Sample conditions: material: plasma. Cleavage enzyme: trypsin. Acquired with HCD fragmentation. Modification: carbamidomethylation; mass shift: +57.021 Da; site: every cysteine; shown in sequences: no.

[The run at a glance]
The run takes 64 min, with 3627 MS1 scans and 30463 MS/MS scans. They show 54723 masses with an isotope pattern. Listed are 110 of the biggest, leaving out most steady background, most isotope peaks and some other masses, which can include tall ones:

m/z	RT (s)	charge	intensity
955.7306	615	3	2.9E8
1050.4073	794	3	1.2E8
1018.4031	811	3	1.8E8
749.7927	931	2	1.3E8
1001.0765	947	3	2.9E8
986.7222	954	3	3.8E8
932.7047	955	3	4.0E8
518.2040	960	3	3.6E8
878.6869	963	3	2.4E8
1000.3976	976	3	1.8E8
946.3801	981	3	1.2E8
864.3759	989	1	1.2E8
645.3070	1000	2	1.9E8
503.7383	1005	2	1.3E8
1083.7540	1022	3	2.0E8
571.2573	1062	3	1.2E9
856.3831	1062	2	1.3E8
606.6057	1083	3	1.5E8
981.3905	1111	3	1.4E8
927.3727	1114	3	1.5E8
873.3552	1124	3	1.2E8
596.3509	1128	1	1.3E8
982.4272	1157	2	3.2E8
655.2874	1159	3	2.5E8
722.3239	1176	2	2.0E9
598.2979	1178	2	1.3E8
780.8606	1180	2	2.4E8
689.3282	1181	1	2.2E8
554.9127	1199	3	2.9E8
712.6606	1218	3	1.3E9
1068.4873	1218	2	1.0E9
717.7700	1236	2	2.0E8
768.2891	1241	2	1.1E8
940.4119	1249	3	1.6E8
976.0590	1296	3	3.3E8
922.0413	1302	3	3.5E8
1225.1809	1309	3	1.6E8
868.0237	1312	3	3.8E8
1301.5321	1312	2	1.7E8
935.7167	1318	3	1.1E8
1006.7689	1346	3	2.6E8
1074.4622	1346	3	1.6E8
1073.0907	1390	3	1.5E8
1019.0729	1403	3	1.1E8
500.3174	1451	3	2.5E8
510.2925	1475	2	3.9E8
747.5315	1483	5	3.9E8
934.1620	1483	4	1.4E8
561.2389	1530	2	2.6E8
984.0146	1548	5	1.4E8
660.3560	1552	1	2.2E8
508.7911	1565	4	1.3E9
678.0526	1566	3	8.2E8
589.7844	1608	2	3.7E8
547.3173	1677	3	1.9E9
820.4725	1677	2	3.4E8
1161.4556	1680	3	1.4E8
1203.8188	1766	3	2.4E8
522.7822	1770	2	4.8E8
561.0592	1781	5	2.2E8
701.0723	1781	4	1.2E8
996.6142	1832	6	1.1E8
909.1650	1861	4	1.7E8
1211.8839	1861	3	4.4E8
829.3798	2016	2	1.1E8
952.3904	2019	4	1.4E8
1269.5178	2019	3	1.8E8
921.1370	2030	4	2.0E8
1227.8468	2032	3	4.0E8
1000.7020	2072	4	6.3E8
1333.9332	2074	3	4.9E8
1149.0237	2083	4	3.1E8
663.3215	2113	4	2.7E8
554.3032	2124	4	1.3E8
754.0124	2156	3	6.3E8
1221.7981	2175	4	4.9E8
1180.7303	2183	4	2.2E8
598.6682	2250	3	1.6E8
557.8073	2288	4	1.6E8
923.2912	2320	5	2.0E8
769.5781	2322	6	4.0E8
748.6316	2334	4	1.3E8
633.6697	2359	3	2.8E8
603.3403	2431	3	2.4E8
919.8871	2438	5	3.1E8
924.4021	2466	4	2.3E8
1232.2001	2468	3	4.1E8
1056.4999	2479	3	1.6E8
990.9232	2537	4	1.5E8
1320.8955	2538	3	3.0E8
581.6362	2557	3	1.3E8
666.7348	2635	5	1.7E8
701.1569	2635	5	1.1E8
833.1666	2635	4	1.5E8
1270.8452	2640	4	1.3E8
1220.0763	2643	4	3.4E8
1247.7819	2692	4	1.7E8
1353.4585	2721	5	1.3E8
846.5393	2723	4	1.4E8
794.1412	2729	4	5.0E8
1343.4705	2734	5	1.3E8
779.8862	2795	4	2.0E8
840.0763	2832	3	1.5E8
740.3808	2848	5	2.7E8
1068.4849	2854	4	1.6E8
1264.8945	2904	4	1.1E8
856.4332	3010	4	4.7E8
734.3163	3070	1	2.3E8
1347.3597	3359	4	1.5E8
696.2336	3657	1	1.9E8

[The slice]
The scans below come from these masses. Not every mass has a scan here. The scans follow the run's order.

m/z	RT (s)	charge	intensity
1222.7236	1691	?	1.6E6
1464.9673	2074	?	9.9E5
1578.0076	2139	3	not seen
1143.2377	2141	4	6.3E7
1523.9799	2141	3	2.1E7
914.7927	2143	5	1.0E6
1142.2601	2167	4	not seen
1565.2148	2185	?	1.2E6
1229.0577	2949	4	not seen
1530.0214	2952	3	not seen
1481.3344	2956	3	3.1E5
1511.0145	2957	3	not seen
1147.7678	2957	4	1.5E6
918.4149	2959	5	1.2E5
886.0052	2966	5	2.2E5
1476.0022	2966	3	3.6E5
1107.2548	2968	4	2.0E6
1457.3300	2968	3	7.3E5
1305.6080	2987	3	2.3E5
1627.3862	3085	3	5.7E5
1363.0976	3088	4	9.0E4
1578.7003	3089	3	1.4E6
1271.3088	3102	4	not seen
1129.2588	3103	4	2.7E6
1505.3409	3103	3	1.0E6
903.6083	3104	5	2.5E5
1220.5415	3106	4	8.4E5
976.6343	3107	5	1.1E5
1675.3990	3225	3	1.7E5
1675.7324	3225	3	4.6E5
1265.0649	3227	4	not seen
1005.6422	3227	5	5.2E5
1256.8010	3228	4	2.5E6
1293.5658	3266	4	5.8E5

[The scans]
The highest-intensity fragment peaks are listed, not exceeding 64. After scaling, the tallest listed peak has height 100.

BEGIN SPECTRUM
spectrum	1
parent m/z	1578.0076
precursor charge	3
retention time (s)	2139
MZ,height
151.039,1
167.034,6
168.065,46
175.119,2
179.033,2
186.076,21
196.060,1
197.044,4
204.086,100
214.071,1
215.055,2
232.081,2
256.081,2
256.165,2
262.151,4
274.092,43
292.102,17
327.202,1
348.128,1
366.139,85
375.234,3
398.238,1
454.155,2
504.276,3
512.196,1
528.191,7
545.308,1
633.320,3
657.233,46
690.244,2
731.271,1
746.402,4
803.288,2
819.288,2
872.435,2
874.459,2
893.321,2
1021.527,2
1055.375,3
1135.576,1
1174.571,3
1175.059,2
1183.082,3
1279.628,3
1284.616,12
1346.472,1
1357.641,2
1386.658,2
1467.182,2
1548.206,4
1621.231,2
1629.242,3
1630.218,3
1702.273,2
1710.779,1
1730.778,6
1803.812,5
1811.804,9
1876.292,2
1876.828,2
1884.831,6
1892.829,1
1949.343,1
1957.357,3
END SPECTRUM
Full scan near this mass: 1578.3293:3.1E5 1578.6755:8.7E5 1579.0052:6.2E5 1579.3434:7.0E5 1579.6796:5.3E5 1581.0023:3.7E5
Proposed sequence: AALAAFNAQNNGSNFQLEEISR, glycosylated (about 2367 Da of glycan, composition uncertain)
How sure: 90%
Fragment assignments:
175.119  y1
262.151  y2
375.234  y3
504.276  y4
633.320  y5
746.402  y6
874.459  y7
1021.527  y8
1135.576  y9
1279.628  y11
256.165  b3
327.202  b4
398.238  b5
545.308  b6
1803.812  y16-NH3
168.065  HexNAc-2H2O
186.076  HexNAc-H2O
204.086  HexNAc
274.092  NeuAc-H2O
292.102  NeuAc
366.139  HexHexNAc
528.191  Hex2HexNAc
657.233  HexHexNAcNeuAc
1183.082  Y0++
1284.616  Y1++
1467.182  Y3++
1548.206  Y4++
1629.242  Y5++

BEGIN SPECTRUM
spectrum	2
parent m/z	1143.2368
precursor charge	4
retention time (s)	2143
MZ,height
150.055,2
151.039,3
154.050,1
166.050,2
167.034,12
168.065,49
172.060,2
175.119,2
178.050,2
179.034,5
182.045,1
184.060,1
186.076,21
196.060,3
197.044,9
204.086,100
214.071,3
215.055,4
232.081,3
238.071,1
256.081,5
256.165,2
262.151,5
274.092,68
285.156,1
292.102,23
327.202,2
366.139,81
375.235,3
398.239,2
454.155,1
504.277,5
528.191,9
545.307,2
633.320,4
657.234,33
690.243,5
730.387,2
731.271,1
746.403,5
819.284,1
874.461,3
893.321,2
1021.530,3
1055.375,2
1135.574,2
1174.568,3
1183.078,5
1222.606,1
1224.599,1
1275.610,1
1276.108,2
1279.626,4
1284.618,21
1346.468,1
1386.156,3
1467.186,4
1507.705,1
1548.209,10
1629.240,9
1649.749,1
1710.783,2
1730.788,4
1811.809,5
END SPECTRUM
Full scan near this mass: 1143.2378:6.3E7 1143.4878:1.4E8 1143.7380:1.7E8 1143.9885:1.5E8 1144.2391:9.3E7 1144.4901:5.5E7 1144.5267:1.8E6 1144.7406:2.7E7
Proposed sequence: AALAAFNAQNN(+2204.77)GSNFQLEEISR
How sure: 90%
Fragment assignments:
175.119  y1
262.151  y2
375.235  y3
504.277  y4
633.320  y5
746.403  y6
874.461  y7
1021.530  y8
1135.574  y9
1222.606  y10
1279.626  y11
1507.705  y13
256.165  b3
327.202  b4
398.239  b5
545.307  b6
730.387  b8
168.065  HexNAc-2H2O
186.076  HexNAc-H2O
204.086  HexNAc
274.092  NeuAc-H2O
292.102  NeuAc
366.139  HexHexNAc
528.191  Hex2HexNAc
657.234  HexHexNAcNeuAc
1183.078  Y0++
1284.618  Y1++
1386.156  Y2++
1467.186  Y3++
1548.209  Y4++
1629.240  Y5++

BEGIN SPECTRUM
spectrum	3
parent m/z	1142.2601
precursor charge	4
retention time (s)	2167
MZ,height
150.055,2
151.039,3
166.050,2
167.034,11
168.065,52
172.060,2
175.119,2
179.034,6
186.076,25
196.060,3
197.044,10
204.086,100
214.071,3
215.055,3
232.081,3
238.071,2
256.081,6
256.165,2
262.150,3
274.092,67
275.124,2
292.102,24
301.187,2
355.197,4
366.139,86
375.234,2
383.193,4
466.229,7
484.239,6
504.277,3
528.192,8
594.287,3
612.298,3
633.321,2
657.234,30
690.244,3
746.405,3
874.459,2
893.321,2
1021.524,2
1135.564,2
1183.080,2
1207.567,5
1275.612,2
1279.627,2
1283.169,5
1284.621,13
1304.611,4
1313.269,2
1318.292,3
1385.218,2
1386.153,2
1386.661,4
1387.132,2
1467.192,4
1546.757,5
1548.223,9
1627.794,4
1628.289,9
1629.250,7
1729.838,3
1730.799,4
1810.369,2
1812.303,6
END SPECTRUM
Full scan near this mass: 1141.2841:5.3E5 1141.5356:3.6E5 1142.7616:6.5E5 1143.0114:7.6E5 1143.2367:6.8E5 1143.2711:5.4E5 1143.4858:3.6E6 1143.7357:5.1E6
Proposed sequence: AALAAFNAQNNGSNFQLEEISR carrying about 2200 Da of N-glycan of unsettled composition, taking the precursor as the M+1 isotope peak
How sure: 90%
Fragment assignments:
175.119  y1
262.150  y2
375.234  y3
504.277  y4
633.321  y5
746.405  y6
874.459  y7
1021.524  y8
1135.564  y9
1279.627  y11
256.165  b3
168.065  HexNAc-2H2O
186.076  HexNAc-H2O
204.086  HexNAc
366.139  HexHexNAc
528.192  Hex2HexNAc
1183.080  Y0++
1284.621  Y1++
1386.153  Y2++
1467.192  Y3++
1548.223  Y4++
1629.250  Y5++
1386.661  Y2++ M+1

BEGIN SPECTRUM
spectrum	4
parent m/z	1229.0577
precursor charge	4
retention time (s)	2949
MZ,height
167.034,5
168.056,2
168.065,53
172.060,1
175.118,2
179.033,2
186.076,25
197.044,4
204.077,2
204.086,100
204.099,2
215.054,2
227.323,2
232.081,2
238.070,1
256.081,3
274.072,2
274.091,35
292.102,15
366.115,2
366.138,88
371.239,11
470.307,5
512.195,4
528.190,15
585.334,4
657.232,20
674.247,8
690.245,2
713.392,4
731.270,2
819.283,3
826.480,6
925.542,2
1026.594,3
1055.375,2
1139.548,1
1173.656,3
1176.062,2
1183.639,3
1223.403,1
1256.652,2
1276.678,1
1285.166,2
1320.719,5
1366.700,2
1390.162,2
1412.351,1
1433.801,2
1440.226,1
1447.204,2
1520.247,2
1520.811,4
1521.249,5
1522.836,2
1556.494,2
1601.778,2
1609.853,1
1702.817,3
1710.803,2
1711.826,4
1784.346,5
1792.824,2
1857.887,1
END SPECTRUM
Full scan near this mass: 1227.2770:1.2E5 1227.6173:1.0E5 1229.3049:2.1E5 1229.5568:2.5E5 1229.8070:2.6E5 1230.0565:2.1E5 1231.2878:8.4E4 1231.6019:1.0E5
Proposed sequence: VSNQTLSLFFTVLQDVPVR, glycosylated (about 2750 Da of glycan, composition uncertain)
How sure: 90%
Fragment assignments:
175.118  y1
371.239  y3
470.307  y4
585.334  y5
713.392  y6
826.480  y7
925.542  y8
1026.594  y9
1173.656  y10
1320.719  y11
1433.801  y12
168.065  HexNAc-2H2O
186.076  HexNAc-H2O
204.086  HexNAc
366.138  HexHexNAc
512.195  HexHexNAcFuc
528.190  Hex2HexNAc
1183.639  Y1++
1256.652  Y1+Fuc++
1285.166  Y2++

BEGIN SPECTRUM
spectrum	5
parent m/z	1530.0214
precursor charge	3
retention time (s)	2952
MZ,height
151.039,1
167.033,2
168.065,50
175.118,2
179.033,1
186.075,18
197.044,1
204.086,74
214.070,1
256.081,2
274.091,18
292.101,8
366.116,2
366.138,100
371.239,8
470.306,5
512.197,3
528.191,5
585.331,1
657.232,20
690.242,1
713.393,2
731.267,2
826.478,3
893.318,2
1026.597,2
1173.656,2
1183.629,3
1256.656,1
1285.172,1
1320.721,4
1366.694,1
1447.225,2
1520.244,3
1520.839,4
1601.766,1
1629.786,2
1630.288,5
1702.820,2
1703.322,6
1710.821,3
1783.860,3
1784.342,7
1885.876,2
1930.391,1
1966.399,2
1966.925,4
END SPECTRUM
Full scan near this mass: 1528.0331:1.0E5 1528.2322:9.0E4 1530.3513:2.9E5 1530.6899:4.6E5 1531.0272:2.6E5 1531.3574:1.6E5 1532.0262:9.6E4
Proposed sequence: VSN(+2424.87)QTLSLFFTVLQDVPVR
How sure: 90%
Fragment assignments:
175.118  y1
371.239  y3
470.306  y4
585.331  y5
713.393  y6
826.478  y7
1026.597  y9
1173.656  y10
1320.721  y11
1520.839  y13
168.065  HexNAc-2H2O
186.075  HexNAc-H2O
204.086  HexNAc
274.091  NeuAc-H2O
292.101  NeuAc
366.138  HexHexNAc
512.197  HexHexNAcFuc
528.191  Hex2HexNAc
657.232  HexHexNAcNeuAc
1183.629  Y1++
1256.656  Y1+Fuc++
1285.172  Y2++
1447.225  Y4++

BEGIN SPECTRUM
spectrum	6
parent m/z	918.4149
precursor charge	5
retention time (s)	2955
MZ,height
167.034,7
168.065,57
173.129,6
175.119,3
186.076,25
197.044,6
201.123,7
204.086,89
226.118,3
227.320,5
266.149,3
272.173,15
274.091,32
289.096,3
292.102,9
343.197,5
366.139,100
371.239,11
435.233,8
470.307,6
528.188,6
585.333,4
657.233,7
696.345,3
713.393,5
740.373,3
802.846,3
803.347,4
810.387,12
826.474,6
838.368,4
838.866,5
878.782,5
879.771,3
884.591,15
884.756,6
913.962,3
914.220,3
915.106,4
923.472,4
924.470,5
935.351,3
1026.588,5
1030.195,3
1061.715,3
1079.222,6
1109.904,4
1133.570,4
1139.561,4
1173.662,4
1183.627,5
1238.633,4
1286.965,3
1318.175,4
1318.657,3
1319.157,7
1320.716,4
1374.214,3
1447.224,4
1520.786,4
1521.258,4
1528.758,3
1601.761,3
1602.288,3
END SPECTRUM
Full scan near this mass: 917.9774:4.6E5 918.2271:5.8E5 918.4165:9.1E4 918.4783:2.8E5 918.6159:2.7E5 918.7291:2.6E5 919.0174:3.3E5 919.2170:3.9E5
Proposed sequence: VSN(+2424.87)QTLSLFFTVLQDVPVR
How sure: 90%
Fragment assignments:
175.119  y1
371.239  y3
470.307  y4
585.333  y5
713.393  y6
826.474  y7
1026.588  y9
1173.662  y10
1320.716  y11
1238.633  b11
168.065  HexNAc-2H2O
186.076  HexNAc-H2O
204.086  HexNAc
274.091  NeuAc-H2O
292.102  NeuAc
366.139  HexHexNAc
528.188  Hex2HexNAc
657.233  HexHexNAcNeuAc
1183.627  Y1++
1447.224  Y4++
173.129  int. LS-CO
201.123  int. LS
343.197  int. QTL

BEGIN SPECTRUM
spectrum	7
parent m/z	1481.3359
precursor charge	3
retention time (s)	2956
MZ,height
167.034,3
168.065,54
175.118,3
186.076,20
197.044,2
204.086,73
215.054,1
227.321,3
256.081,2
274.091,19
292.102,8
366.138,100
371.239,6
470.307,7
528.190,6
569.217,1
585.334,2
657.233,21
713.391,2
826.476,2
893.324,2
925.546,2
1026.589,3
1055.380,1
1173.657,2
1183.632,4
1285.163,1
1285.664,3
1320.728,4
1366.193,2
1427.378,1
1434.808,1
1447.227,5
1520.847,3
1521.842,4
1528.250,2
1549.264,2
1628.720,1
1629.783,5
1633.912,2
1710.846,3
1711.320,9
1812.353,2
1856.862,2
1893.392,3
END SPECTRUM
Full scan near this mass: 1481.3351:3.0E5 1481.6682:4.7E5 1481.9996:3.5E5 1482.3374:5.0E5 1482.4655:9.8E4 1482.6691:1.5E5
Proposed sequence: VSN(+2278.81)QTLSLFFTVLQDVPVR
How sure: 90%
Fragment assignments:
175.118  y1
371.239  y3
470.307  y4
585.334  y5
713.391  y6
826.476  y7
925.546  y8
1026.589  y9
1173.657  y10
1320.728  y11
1520.847  y13
1633.912  y14
168.065  HexNAc-2H2O
186.076  HexNAc-H2O
204.086  HexNAc
274.091  NeuAc-H2O
292.102  NeuAc
366.138  HexHexNAc
528.190  Hex2HexNAc
657.233  HexHexNAcNeuAc
1183.632  Y1++
1285.163  Y2++
1366.193  Y3++
1447.227  Y4++
1528.250  Y5++
1285.664  Y2++ M+1
1521.842  y13 M+1

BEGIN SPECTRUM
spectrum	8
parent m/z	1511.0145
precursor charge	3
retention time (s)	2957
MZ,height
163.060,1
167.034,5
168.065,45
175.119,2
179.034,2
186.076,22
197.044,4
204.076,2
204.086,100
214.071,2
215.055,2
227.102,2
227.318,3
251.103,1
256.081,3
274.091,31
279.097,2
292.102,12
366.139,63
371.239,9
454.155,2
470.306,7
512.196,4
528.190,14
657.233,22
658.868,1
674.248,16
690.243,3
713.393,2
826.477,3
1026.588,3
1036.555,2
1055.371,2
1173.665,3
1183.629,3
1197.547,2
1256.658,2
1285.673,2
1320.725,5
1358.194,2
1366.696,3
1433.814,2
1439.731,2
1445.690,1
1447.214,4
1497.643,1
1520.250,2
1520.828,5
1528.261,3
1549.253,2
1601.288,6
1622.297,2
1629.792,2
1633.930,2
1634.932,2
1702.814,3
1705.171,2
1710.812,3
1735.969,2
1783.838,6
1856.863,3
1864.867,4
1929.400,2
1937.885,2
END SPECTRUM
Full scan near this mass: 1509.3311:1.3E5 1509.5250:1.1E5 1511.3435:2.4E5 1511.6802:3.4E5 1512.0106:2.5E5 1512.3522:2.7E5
Proposed sequence: VSNQTLSLFFTVLQDVPVR with an N-glycan of about 2368 Da, composition not settled
How sure: 90%
Fragment assignments:
175.119  y1
371.239  y3
470.306  y4
713.393  y6
826.477  y7
1026.588  y9
1173.665  y10
1320.725  y11
1433.814  y12
1520.828  y13
1633.930  y14
168.065  HexNAc-2H2O
186.076  HexNAc-H2O
204.086  HexNAc
274.091  NeuAc-H2O
292.102  NeuAc
366.139  HexHexNAc
512.196  HexHexNAcFuc
528.190  Hex2HexNAc
657.233  HexHexNAcNeuAc
1183.629  Y1++
1256.658  Y1+Fuc++
1358.194  Y2+Fuc++
1447.214  Y4++
1528.261  Y5++
1634.932  y14 M+1

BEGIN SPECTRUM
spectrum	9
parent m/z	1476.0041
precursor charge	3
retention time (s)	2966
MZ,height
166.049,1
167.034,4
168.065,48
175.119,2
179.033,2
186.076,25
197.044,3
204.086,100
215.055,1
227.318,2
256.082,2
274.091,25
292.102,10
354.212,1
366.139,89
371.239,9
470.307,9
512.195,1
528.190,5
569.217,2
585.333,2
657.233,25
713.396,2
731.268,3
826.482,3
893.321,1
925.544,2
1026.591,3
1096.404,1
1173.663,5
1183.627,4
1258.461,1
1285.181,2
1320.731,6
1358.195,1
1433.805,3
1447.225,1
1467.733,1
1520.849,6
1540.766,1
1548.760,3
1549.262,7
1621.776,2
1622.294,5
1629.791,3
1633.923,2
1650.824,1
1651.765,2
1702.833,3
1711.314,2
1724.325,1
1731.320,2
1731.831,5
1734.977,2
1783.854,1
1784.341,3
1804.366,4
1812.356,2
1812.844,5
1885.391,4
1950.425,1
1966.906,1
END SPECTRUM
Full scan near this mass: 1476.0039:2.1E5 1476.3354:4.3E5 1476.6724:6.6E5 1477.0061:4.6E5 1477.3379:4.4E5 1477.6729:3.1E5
Proposed sequence: VSN(+2262.81)QTLSLFFTVLQDVPVR
How sure: 90%
Fragment assignments:
175.119  y1
371.239  y3
470.307  y4
585.333  y5
713.396  y6
826.482  y7
925.544  y8
1026.591  y9
1173.663  y10
1320.731  y11
1433.805  y12
1520.849  y13
1633.923  y14
1734.977  y15
354.212  y3-NH3
168.065  HexNAc-2H2O
186.076  HexNAc-H2O
204.086  HexNAc
274.091  NeuAc-H2O
292.102  NeuAc
366.139  HexHexNAc
512.195  HexHexNAcFuc
528.190  Hex2HexNAc
657.233  HexHexNAcNeuAc
1183.627  Y1++
1285.181  Y2++
1358.195  Y2+Fuc++
1447.225  Y4++

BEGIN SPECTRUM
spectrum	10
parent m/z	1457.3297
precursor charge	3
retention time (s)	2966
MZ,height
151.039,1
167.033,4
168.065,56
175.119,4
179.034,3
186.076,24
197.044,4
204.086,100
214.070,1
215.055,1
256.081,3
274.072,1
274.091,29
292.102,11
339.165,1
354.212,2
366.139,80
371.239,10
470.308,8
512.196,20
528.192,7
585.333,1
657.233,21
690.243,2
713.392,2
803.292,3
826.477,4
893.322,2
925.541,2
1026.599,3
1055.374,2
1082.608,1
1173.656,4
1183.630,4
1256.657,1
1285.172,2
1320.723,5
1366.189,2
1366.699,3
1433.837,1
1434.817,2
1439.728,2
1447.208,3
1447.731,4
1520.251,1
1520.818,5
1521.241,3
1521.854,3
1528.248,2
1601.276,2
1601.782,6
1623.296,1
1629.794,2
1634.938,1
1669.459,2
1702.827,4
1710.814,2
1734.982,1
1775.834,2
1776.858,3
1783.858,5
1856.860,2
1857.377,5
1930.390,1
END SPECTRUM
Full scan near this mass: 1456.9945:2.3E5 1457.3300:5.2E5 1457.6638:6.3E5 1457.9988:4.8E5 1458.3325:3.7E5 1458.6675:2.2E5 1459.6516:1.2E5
Proposed sequence: VSNQTLSLFFTVLQDVPVR plus an N-glycan near 2206 Da; its composition is open, taking the precursor as the M+1 isotope peak
How sure: 90%
Fragment assignments:
175.119  y1
371.239  y3
470.308  y4
585.333  y5
713.392  y6
826.477  y7
925.541  y8
1026.599  y9
1173.656  y10
1320.723  y11
1734.982  y15
354.212  y3-NH3
168.065  HexNAc-2H2O
186.076  HexNAc-H2O
204.086  HexNAc
274.091  NeuAc-H2O
292.102  NeuAc
366.139  HexHexNAc
512.196  HexHexNAcFuc
528.192  Hex2HexNAc
657.233  HexHexNAcNeuAc
1183.630  Y1++
1256.657  Y1+Fuc++
1285.172  Y2++
1366.189  Y3++
1447.208  Y4++
1528.248  Y5++
1366.699  Y3++ M+1

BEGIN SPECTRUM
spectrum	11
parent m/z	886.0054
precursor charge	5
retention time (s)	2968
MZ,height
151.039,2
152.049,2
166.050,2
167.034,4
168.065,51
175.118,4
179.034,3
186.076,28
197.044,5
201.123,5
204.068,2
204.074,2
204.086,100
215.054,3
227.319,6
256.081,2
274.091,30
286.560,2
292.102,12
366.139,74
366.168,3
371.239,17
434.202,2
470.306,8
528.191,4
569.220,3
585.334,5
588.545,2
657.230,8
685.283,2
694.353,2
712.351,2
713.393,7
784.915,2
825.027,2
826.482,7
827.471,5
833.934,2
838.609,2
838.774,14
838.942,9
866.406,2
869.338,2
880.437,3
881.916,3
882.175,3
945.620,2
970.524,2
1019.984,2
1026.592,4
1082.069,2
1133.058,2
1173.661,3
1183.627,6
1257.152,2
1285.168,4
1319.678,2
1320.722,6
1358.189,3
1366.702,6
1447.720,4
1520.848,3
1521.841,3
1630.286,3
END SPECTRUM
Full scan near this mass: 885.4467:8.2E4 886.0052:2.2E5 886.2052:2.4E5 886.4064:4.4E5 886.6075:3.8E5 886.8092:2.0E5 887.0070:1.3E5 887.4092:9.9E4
Proposed sequence: VSNQTLSLFFTVLQDVPVR, glycosylated (about 2263 Da of glycan, composition uncertain)
How sure: 90%
Fragment assignments:
175.118  y1
371.239  y3
470.306  y4
585.334  y5
713.393  y6
826.482  y7
1026.592  y9
1173.661  y10
1320.722  y11
1520.848  y13
168.065  HexNAc-2H2O
186.076  HexNAc-H2O
204.086  HexNAc
274.091  NeuAc-H2O
292.102  NeuAc
366.139  HexHexNAc
528.191  Hex2HexNAc
657.230  HexHexNAcNeuAc
1183.627  Y1++
1285.168  Y2++
1358.189  Y2+Fuc++
201.123  int. LS
1521.841  y13 M+1

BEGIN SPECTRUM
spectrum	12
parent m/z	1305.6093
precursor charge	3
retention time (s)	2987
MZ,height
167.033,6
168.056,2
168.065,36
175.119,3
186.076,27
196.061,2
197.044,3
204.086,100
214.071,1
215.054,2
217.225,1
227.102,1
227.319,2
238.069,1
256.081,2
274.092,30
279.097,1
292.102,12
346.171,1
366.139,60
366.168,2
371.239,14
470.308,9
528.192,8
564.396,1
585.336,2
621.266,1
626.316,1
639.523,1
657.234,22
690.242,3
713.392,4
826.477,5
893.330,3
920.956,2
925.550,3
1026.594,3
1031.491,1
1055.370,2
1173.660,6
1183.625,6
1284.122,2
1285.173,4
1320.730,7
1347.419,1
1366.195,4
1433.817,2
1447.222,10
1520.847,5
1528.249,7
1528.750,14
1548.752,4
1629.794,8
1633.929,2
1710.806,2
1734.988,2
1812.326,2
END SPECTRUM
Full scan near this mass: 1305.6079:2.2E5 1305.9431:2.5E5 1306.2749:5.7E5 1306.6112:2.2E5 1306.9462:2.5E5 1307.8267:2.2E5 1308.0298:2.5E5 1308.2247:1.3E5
Proposed sequence: VSN(+1751.62)QTLSLFFTVLQDVPVR
How sure: 90%
Fragment assignments:
175.119  y1
371.239  y3
470.308  y4
585.336  y5
713.392  y6
826.477  y7
925.550  y8
1026.594  y9
1173.660  y10
1320.730  y11
1433.817  y12
1520.847  y13
1633.929  y14
1734.988  y15
626.316  b6-NH3
168.065  HexNAc-2H2O
186.076  HexNAc-H2O
204.086  HexNAc
274.092  NeuAc-H2O
292.102  NeuAc
366.139  HexHexNAc
528.192  Hex2HexNAc
657.234  HexHexNAcNeuAc
1183.625  Y1++
1285.173  Y2++
1366.195  Y3++
1447.222  Y4++
1528.249  Y5++
1528.750  Y5++ M+1

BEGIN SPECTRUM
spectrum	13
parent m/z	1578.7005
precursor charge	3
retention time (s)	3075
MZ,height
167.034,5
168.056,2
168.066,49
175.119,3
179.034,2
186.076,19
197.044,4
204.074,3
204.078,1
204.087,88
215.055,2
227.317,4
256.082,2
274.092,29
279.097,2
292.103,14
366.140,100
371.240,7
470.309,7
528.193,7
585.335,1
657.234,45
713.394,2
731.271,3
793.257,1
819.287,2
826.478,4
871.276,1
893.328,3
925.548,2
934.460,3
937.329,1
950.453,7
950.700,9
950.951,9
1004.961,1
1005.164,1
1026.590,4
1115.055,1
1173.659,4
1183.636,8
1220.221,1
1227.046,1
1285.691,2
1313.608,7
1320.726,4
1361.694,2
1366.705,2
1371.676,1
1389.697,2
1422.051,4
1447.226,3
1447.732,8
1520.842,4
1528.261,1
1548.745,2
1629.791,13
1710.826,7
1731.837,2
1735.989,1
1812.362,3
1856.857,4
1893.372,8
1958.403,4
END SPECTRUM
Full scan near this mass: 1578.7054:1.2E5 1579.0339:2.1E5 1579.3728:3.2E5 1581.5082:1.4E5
Proposed sequence: VSN(+2569.90)QTLSLFFTVLQDVPVR isolated at M+1
How sure: 90%
Fragment assignments:
175.119  y1
371.240  y3
470.309  y4
585.335  y5
713.394  y6
826.478  y7
925.548  y8
1026.590  y9
1173.659  y10
1320.726  y11
1520.842  y13
168.066  HexNAc-2H2O
186.076  HexNAc-H2O
204.087  HexNAc
274.092  NeuAc-H2O
292.103  NeuAc
366.140  HexHexNAc
528.193  Hex2HexNAc
657.234  HexHexNAcNeuAc
1183.636  Y1++
1447.226  Y4++
1528.261  Y5++
1447.732  Y4++ M+1

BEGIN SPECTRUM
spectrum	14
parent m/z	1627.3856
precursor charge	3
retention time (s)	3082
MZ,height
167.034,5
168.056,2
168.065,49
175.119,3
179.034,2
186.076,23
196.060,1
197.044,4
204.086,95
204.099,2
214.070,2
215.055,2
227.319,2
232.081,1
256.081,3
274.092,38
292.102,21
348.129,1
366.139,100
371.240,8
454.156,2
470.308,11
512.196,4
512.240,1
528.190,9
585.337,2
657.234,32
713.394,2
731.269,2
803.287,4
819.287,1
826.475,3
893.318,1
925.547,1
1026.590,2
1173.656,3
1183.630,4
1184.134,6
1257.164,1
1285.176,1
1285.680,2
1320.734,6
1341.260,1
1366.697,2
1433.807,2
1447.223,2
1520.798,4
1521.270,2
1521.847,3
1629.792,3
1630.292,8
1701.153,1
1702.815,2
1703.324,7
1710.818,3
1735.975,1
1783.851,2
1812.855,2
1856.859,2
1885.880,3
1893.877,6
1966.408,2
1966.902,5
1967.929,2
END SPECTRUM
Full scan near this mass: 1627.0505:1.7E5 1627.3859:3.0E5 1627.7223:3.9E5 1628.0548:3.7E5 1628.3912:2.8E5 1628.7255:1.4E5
Proposed sequence: VSN(+2715.96)QTLSLFFTVLQDVPVR isolated at M+1
How sure: 90%
Fragment assignments:
175.119  y1
371.240  y3
470.308  y4
585.337  y5
713.394  y6
826.475  y7
925.547  y8
1026.590  y9
1173.656  y10
1320.734  y11
1433.807  y12
512.240  b5-H2O
168.065  HexNAc-2H2O
186.076  HexNAc-H2O
204.086  HexNAc
274.092  NeuAc-H2O
292.102  NeuAc
366.139  HexHexNAc
512.196  HexHexNAcFuc
528.190  Hex2HexNAc
657.234  HexHexNAcNeuAc
1183.630  Y1++
1285.176  Y2++
1447.223  Y4++
1184.134  Y1++ M+1
1285.680  Y2++ M+1

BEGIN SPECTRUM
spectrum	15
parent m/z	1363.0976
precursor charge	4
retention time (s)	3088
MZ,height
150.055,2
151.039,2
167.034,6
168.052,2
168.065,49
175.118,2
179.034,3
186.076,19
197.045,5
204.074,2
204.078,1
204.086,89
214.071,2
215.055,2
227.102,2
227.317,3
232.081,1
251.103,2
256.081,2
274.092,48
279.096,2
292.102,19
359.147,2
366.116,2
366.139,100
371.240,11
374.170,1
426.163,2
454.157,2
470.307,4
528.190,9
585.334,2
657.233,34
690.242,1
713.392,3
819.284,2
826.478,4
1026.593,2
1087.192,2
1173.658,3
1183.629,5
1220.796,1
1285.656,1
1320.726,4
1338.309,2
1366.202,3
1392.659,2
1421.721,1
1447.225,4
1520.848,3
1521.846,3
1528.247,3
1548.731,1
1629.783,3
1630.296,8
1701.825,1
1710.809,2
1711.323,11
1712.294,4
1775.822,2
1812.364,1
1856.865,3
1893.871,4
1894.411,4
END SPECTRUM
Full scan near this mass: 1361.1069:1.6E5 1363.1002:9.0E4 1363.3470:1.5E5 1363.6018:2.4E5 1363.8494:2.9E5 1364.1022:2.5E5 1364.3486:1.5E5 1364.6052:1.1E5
Proposed sequence: VSNQTLSLFFTVLQDVPVR plus an N-glycan near 3285 Da; its composition is open, taking the precursor as the M+1 isotope peak
How sure: 90%
Fragment assignments:
175.118  y1
371.240  y3
470.307  y4
585.334  y5
713.392  y6
826.478  y7
1026.593  y9
1173.658  y10
1320.726  y11
1520.848  y13
168.065  HexNAc-2H2O
186.076  HexNAc-H2O
204.086  HexNAc
274.092  NeuAc-H2O
292.102  NeuAc
366.139  HexHexNAc
528.190  Hex2HexNAc
657.233  HexHexNAcNeuAc
1183.629  Y1++
1366.202  Y3++
1447.225  Y4++
1528.247  Y5++
1521.846  y13 M+1

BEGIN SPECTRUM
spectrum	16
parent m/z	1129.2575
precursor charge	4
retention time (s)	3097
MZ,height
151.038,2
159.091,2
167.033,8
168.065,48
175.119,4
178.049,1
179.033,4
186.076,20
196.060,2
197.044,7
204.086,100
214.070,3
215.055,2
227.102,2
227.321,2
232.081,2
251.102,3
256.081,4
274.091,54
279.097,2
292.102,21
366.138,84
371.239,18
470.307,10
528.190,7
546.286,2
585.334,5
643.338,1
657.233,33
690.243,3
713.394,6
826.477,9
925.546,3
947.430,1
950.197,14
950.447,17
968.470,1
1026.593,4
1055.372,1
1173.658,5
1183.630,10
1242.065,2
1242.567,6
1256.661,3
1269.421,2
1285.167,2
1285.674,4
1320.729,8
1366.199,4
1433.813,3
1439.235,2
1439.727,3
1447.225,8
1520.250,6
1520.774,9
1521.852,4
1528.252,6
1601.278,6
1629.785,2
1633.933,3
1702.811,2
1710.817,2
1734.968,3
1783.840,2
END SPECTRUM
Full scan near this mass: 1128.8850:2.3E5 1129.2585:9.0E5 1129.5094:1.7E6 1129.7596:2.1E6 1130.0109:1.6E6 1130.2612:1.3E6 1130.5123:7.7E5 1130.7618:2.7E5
Proposed sequence: VSN(+2350.83)QTLSLFFTVLQDVPVR
How sure: 90%
Fragment assignments:
175.119  y1
371.239  y3
470.307  y4
585.334  y5
713.394  y6
826.477  y7
925.546  y8
1026.593  y9
1173.658  y10
1320.729  y11
1433.813  y12
1633.933  y14
1734.968  y15
643.338  b6
168.065  HexNAc-2H2O
186.076  HexNAc-H2O
204.086  HexNAc
274.091  NeuAc-H2O
292.102  NeuAc
366.138  HexHexNAc
528.190  Hex2HexNAc
657.233  HexHexNAcNeuAc
1183.630  Y1++
1256.661  Y1+Fuc++
1285.167  Y2++
1366.199  Y3++
1447.225  Y4++
1528.252  Y5++
1285.674  Y2++ M+1

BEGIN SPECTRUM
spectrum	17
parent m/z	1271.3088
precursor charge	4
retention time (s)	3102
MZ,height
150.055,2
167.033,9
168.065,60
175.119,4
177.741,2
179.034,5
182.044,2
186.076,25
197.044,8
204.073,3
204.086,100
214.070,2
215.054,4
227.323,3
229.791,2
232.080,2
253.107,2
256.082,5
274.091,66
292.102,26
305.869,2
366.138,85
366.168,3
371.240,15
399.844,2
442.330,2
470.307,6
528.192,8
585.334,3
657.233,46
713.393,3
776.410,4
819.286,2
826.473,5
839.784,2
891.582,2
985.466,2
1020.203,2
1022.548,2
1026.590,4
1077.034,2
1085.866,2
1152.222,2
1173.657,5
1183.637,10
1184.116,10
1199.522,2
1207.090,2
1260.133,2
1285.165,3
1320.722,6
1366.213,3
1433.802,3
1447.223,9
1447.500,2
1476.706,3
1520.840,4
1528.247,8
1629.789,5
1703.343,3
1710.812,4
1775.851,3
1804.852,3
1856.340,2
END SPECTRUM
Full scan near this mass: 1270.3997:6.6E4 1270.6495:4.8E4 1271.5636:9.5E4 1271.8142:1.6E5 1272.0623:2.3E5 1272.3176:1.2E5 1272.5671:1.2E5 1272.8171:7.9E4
Proposed sequence: VSNQTLSLFFTVLQDVPVR, glycosylated (about 2919 Da of glycan, composition uncertain)
How sure: 90%
Fragment assignments:
175.119  y1
371.240  y3
470.307  y4
585.334  y5
713.393  y6
826.473  y7
1026.590  y9
1173.657  y10
1320.722  y11
1433.802  y12
1520.840  y13
168.065  HexNAc-2H2O
186.076  HexNAc-H2O
204.086  HexNAc
274.091  NeuAc-H2O
292.102  NeuAc
366.138  HexHexNAc
528.192  Hex2HexNAc
657.233  HexHexNAcNeuAc
1183.637  Y1++
1285.165  Y2++
1447.223  Y4++
1528.247  Y5++

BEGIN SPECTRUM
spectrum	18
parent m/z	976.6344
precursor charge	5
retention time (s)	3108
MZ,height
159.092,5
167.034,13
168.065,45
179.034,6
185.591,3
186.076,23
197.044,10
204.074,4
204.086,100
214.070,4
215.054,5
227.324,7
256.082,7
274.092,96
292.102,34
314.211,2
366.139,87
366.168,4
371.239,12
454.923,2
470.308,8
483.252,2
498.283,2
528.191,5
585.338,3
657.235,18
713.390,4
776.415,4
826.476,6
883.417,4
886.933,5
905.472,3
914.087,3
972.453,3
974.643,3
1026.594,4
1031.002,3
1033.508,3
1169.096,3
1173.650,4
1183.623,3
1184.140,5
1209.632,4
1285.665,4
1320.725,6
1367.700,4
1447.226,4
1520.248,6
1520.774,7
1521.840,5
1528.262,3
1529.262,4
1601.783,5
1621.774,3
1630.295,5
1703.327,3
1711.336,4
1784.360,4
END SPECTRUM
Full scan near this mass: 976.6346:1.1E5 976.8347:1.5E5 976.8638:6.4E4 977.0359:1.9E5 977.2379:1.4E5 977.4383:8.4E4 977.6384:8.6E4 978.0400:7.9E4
Proposed sequence: VSNQTLSLFFTVLQDVPVR with an N-glycan of about 2716 Da, composition not settled
How sure: 90%
Fragment assignments:
371.239  y3
470.308  y4
585.338  y5
713.390  y6
826.476  y7
1026.594  y9
1173.650  y10
1320.725  y11
168.065  HexNAc-2H2O
186.076  HexNAc-H2O
204.086  HexNAc
274.092  NeuAc-H2O
292.102  NeuAc
366.139  HexHexNAc
528.191  Hex2HexNAc
657.235  HexHexNAcNeuAc
1183.623  Y1++
1447.226  Y4++
1528.262  Y5++

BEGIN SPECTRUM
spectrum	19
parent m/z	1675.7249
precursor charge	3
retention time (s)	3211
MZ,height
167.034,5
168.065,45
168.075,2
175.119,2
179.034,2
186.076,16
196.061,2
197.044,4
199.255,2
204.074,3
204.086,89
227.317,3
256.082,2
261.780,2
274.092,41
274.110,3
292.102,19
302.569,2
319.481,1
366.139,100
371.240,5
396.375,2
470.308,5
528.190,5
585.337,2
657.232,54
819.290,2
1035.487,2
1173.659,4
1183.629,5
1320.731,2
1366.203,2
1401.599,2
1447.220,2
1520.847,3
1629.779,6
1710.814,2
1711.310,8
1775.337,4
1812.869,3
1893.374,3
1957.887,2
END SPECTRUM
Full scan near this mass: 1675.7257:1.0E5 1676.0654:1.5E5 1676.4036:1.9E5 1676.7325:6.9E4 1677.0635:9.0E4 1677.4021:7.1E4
Proposed sequence: VSN(+2861.00)QTLSLFFTVLQDVPVR isolated at M+1
How sure: 90%
Fragment assignments:
175.119  y1
371.240  y3
470.308  y4
585.337  y5
1173.659  y10
1320.731  y11
1520.847  y13
168.065  HexNAc-2H2O
186.076  HexNAc-H2O
204.086  HexNAc
274.092  NeuAc-H2O
292.102  NeuAc
366.139  HexHexNAc
528.190  Hex2HexNAc
657.232  HexHexNAcNeuAc
1183.629  Y1++
1366.203  Y3++
1447.220  Y4++

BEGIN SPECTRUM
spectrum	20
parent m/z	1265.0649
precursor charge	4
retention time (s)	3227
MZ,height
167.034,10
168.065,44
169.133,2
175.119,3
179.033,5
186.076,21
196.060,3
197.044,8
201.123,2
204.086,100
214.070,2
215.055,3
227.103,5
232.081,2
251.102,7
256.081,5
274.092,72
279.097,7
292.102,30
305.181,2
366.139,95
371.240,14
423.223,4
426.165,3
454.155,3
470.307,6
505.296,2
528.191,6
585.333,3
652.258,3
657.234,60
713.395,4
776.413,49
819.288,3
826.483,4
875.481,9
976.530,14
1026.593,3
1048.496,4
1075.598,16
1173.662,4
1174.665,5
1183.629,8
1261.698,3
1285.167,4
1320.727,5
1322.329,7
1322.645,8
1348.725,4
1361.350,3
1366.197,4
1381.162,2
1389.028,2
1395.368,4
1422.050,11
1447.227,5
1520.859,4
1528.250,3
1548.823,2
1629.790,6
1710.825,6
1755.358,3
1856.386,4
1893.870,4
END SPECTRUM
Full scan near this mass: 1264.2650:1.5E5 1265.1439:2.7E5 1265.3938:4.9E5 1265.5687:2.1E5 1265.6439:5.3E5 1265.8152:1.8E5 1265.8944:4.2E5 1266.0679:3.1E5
Proposed sequence: VSNQTLSLFFTVLQDVPVR with an N-glycan of about 2894 Da, composition not settled
How sure: 90%
Fragment assignments:
175.119  y1
371.240  y3
470.307  y4
585.333  y5
713.395  y6
826.483  y7
1026.593  y9
1173.662  y10
1320.727  y11
1520.859  y13
168.065  HexNAc-2H2O
186.076  HexNAc-H2O
204.086  HexNAc
274.092  NeuAc-H2O
292.102  NeuAc
366.139  HexHexNAc
528.191  Hex2HexNAc
657.234  HexHexNAcNeuAc
1183.629  Y1++
1285.167  Y2++
1366.197  Y3++
1447.227  Y4++
1528.250  Y5++
201.123  int. LS
1174.665  y10 M+1

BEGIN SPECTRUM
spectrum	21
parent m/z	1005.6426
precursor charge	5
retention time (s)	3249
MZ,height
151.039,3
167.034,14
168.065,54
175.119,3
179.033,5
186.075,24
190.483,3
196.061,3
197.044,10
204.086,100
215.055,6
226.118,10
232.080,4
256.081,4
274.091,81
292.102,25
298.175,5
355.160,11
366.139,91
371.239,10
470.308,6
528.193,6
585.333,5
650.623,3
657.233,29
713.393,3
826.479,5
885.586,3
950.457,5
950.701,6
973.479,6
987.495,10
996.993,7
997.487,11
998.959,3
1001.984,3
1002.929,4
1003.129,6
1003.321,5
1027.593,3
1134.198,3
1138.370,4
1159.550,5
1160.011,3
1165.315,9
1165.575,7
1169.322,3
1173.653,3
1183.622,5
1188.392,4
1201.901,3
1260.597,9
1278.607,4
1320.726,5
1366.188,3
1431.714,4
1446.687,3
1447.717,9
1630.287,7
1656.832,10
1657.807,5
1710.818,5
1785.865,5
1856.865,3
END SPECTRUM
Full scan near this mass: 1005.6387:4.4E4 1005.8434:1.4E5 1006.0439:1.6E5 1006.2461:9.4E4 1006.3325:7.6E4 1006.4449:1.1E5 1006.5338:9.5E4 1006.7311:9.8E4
Proposed sequence: VSN(+2861.00)QTLSLFFTVLQDVPVR
How sure: 90%
Fragment assignments:
175.119  y1
371.239  y3
470.308  y4
585.333  y5
713.393  y6
826.479  y7
1173.653  y10
1320.726  y11
168.065  HexNAc-2H2O
186.075  HexNAc-H2O
204.086  HexNAc
274.091  NeuAc-H2O
292.102  NeuAc
366.139  HexHexNAc
528.193  Hex2HexNAc
657.233  HexHexNAcNeuAc
1183.622  Y1++
1366.188  Y3++

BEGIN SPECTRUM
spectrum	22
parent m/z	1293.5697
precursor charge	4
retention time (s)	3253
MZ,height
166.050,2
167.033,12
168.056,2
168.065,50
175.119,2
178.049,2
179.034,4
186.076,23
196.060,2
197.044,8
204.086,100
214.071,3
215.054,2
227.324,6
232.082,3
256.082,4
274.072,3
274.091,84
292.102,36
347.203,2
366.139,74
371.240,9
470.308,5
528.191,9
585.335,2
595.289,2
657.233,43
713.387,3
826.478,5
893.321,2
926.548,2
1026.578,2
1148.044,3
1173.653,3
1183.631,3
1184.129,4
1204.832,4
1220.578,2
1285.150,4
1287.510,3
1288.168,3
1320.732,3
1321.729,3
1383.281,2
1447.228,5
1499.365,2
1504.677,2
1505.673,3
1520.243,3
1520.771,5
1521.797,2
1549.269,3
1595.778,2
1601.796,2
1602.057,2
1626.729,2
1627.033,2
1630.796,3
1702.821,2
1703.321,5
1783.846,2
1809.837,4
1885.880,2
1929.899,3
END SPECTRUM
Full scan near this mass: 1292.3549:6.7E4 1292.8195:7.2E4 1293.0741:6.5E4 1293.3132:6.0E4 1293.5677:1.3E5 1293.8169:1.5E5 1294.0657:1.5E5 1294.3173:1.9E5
Proposed sequence: VSNQTLSLFFTVLQDVPVR with an N-glycan of about 3008 Da, composition not settled
How sure: 90%
Fragment assignments:
175.119  y1
371.240  y3
470.308  y4
585.335  y5
713.387  y6
826.478  y7
1173.653  y10
1320.732  y11
168.065  HexNAc-2H2O
186.076  HexNAc-H2O
204.086  HexNAc
274.091  NeuAc-H2O
292.102  NeuAc
366.139  HexHexNAc
528.191  Hex2HexNAc
657.233  HexHexNAcNeuAc
1183.631  Y1++
1447.228  Y4++
1184.129  Y1++ M+1
1321.729  y11 M+1

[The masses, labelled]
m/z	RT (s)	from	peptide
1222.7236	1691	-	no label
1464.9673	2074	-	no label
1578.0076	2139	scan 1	AALAAFNAQNNGSNFQLEEISR, glycosylated (about 2367 Da of glycan, composition uncertain)
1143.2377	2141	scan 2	AALAAFNAQNN(+2204.77)GSNFQLEEISR
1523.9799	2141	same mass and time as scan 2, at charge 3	AALAAFNAQNN(+2204.77)GSNFQLEEISR
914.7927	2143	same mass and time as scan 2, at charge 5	AALAAFNAQNN(+2204.77)GSNFQLEEISR
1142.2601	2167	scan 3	AALAAFNAQNNGSNFQLEEISR with an N-glycan of about 2200 Da, composition not settled, taking the precursor as the M+1 isotope peak
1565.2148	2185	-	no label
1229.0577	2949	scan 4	VSNQTLSLFFTVLQDVPVR, glycosylated (about 2750 Da of glycan, composition uncertain)
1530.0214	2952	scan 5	VSN(+2424.87)QTLSLFFTVLQDVPVR
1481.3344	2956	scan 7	VSN(+2278.81)QTLSLFFTVLQDVPVR
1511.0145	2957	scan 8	VSNQTLSLFFTVLQDVPVR plus an N-glycan near 2368 Da; its composition is open
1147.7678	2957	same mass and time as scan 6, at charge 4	VSN(+2424.87)QTLSLFFTVLQDVPVR
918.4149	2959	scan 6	VSN(+2424.87)QTLSLFFTVLQDVPVR
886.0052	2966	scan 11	VSNQTLSLFFTVLQDVPVR plus an N-glycan near 2263 Da; its composition is open
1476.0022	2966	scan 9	VSN(+2262.81)QTLSLFFTVLQDVPVR
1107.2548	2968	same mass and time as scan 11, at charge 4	VSNQTLSLFFTVLQDVPVR, glycosylated (about 2263 Da of glycan, composition uncertain)
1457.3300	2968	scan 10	VSNQTLSLFFTVLQDVPVR with an N-glycan of about 2206 Da, composition not settled, taking the precursor as the M+1 isotope peak
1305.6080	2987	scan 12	VSN(+1751.62)QTLSLFFTVLQDVPVR
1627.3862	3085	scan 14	VSN(+2715.96)QTLSLFFTVLQDVPVR isolated at M+1
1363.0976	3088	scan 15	VSNQTLSLFFTVLQDVPVR, glycosylated (about 3285 Da of glycan, composition uncertain), taking the precursor as the M+1 isotope peak
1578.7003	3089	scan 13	VSN(+2569.90)QTLSLFFTVLQDVPVR isolated at M+1
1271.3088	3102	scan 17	VSNQTLSLFFTVLQDVPVR, glycosylated (about 2919 Da of glycan, composition uncertain)
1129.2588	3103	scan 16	VSN(+2350.83)QTLSLFFTVLQDVPVR
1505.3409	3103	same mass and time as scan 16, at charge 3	VSN(+2350.83)QTLSLFFTVLQDVPVR
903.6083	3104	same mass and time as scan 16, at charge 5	VSN(+2350.83)QTLSLFFTVLQDVPVR
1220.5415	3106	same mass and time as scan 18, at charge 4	VSNQTLSLFFTVLQDVPVR with an N-glycan of about 2716 Da, composition not settled
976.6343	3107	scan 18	VSNQTLSLFFTVLQDVPVR with an N-glycan of about 2716 Da, composition not settled
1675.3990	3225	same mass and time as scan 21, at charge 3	VSN(+2861.00)QTLSLFFTVLQDVPVR
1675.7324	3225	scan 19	VSN(+2861.00)QTLSLFFTVLQDVPVR isolated at M+1
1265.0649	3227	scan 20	VSNQTLSLFFTVLQDVPVR plus an N-glycan near 2894 Da; its composition is open
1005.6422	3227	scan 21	VSN(+2861.00)QTLSLFFTVLQDVPVR
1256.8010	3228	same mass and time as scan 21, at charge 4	VSN(+2861.00)QTLSLFFTVLQDVPVR
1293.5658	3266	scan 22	VSNQTLSLFFTVLQDVPVR, glycosylated (about 3008 Da of glycan, composition uncertain)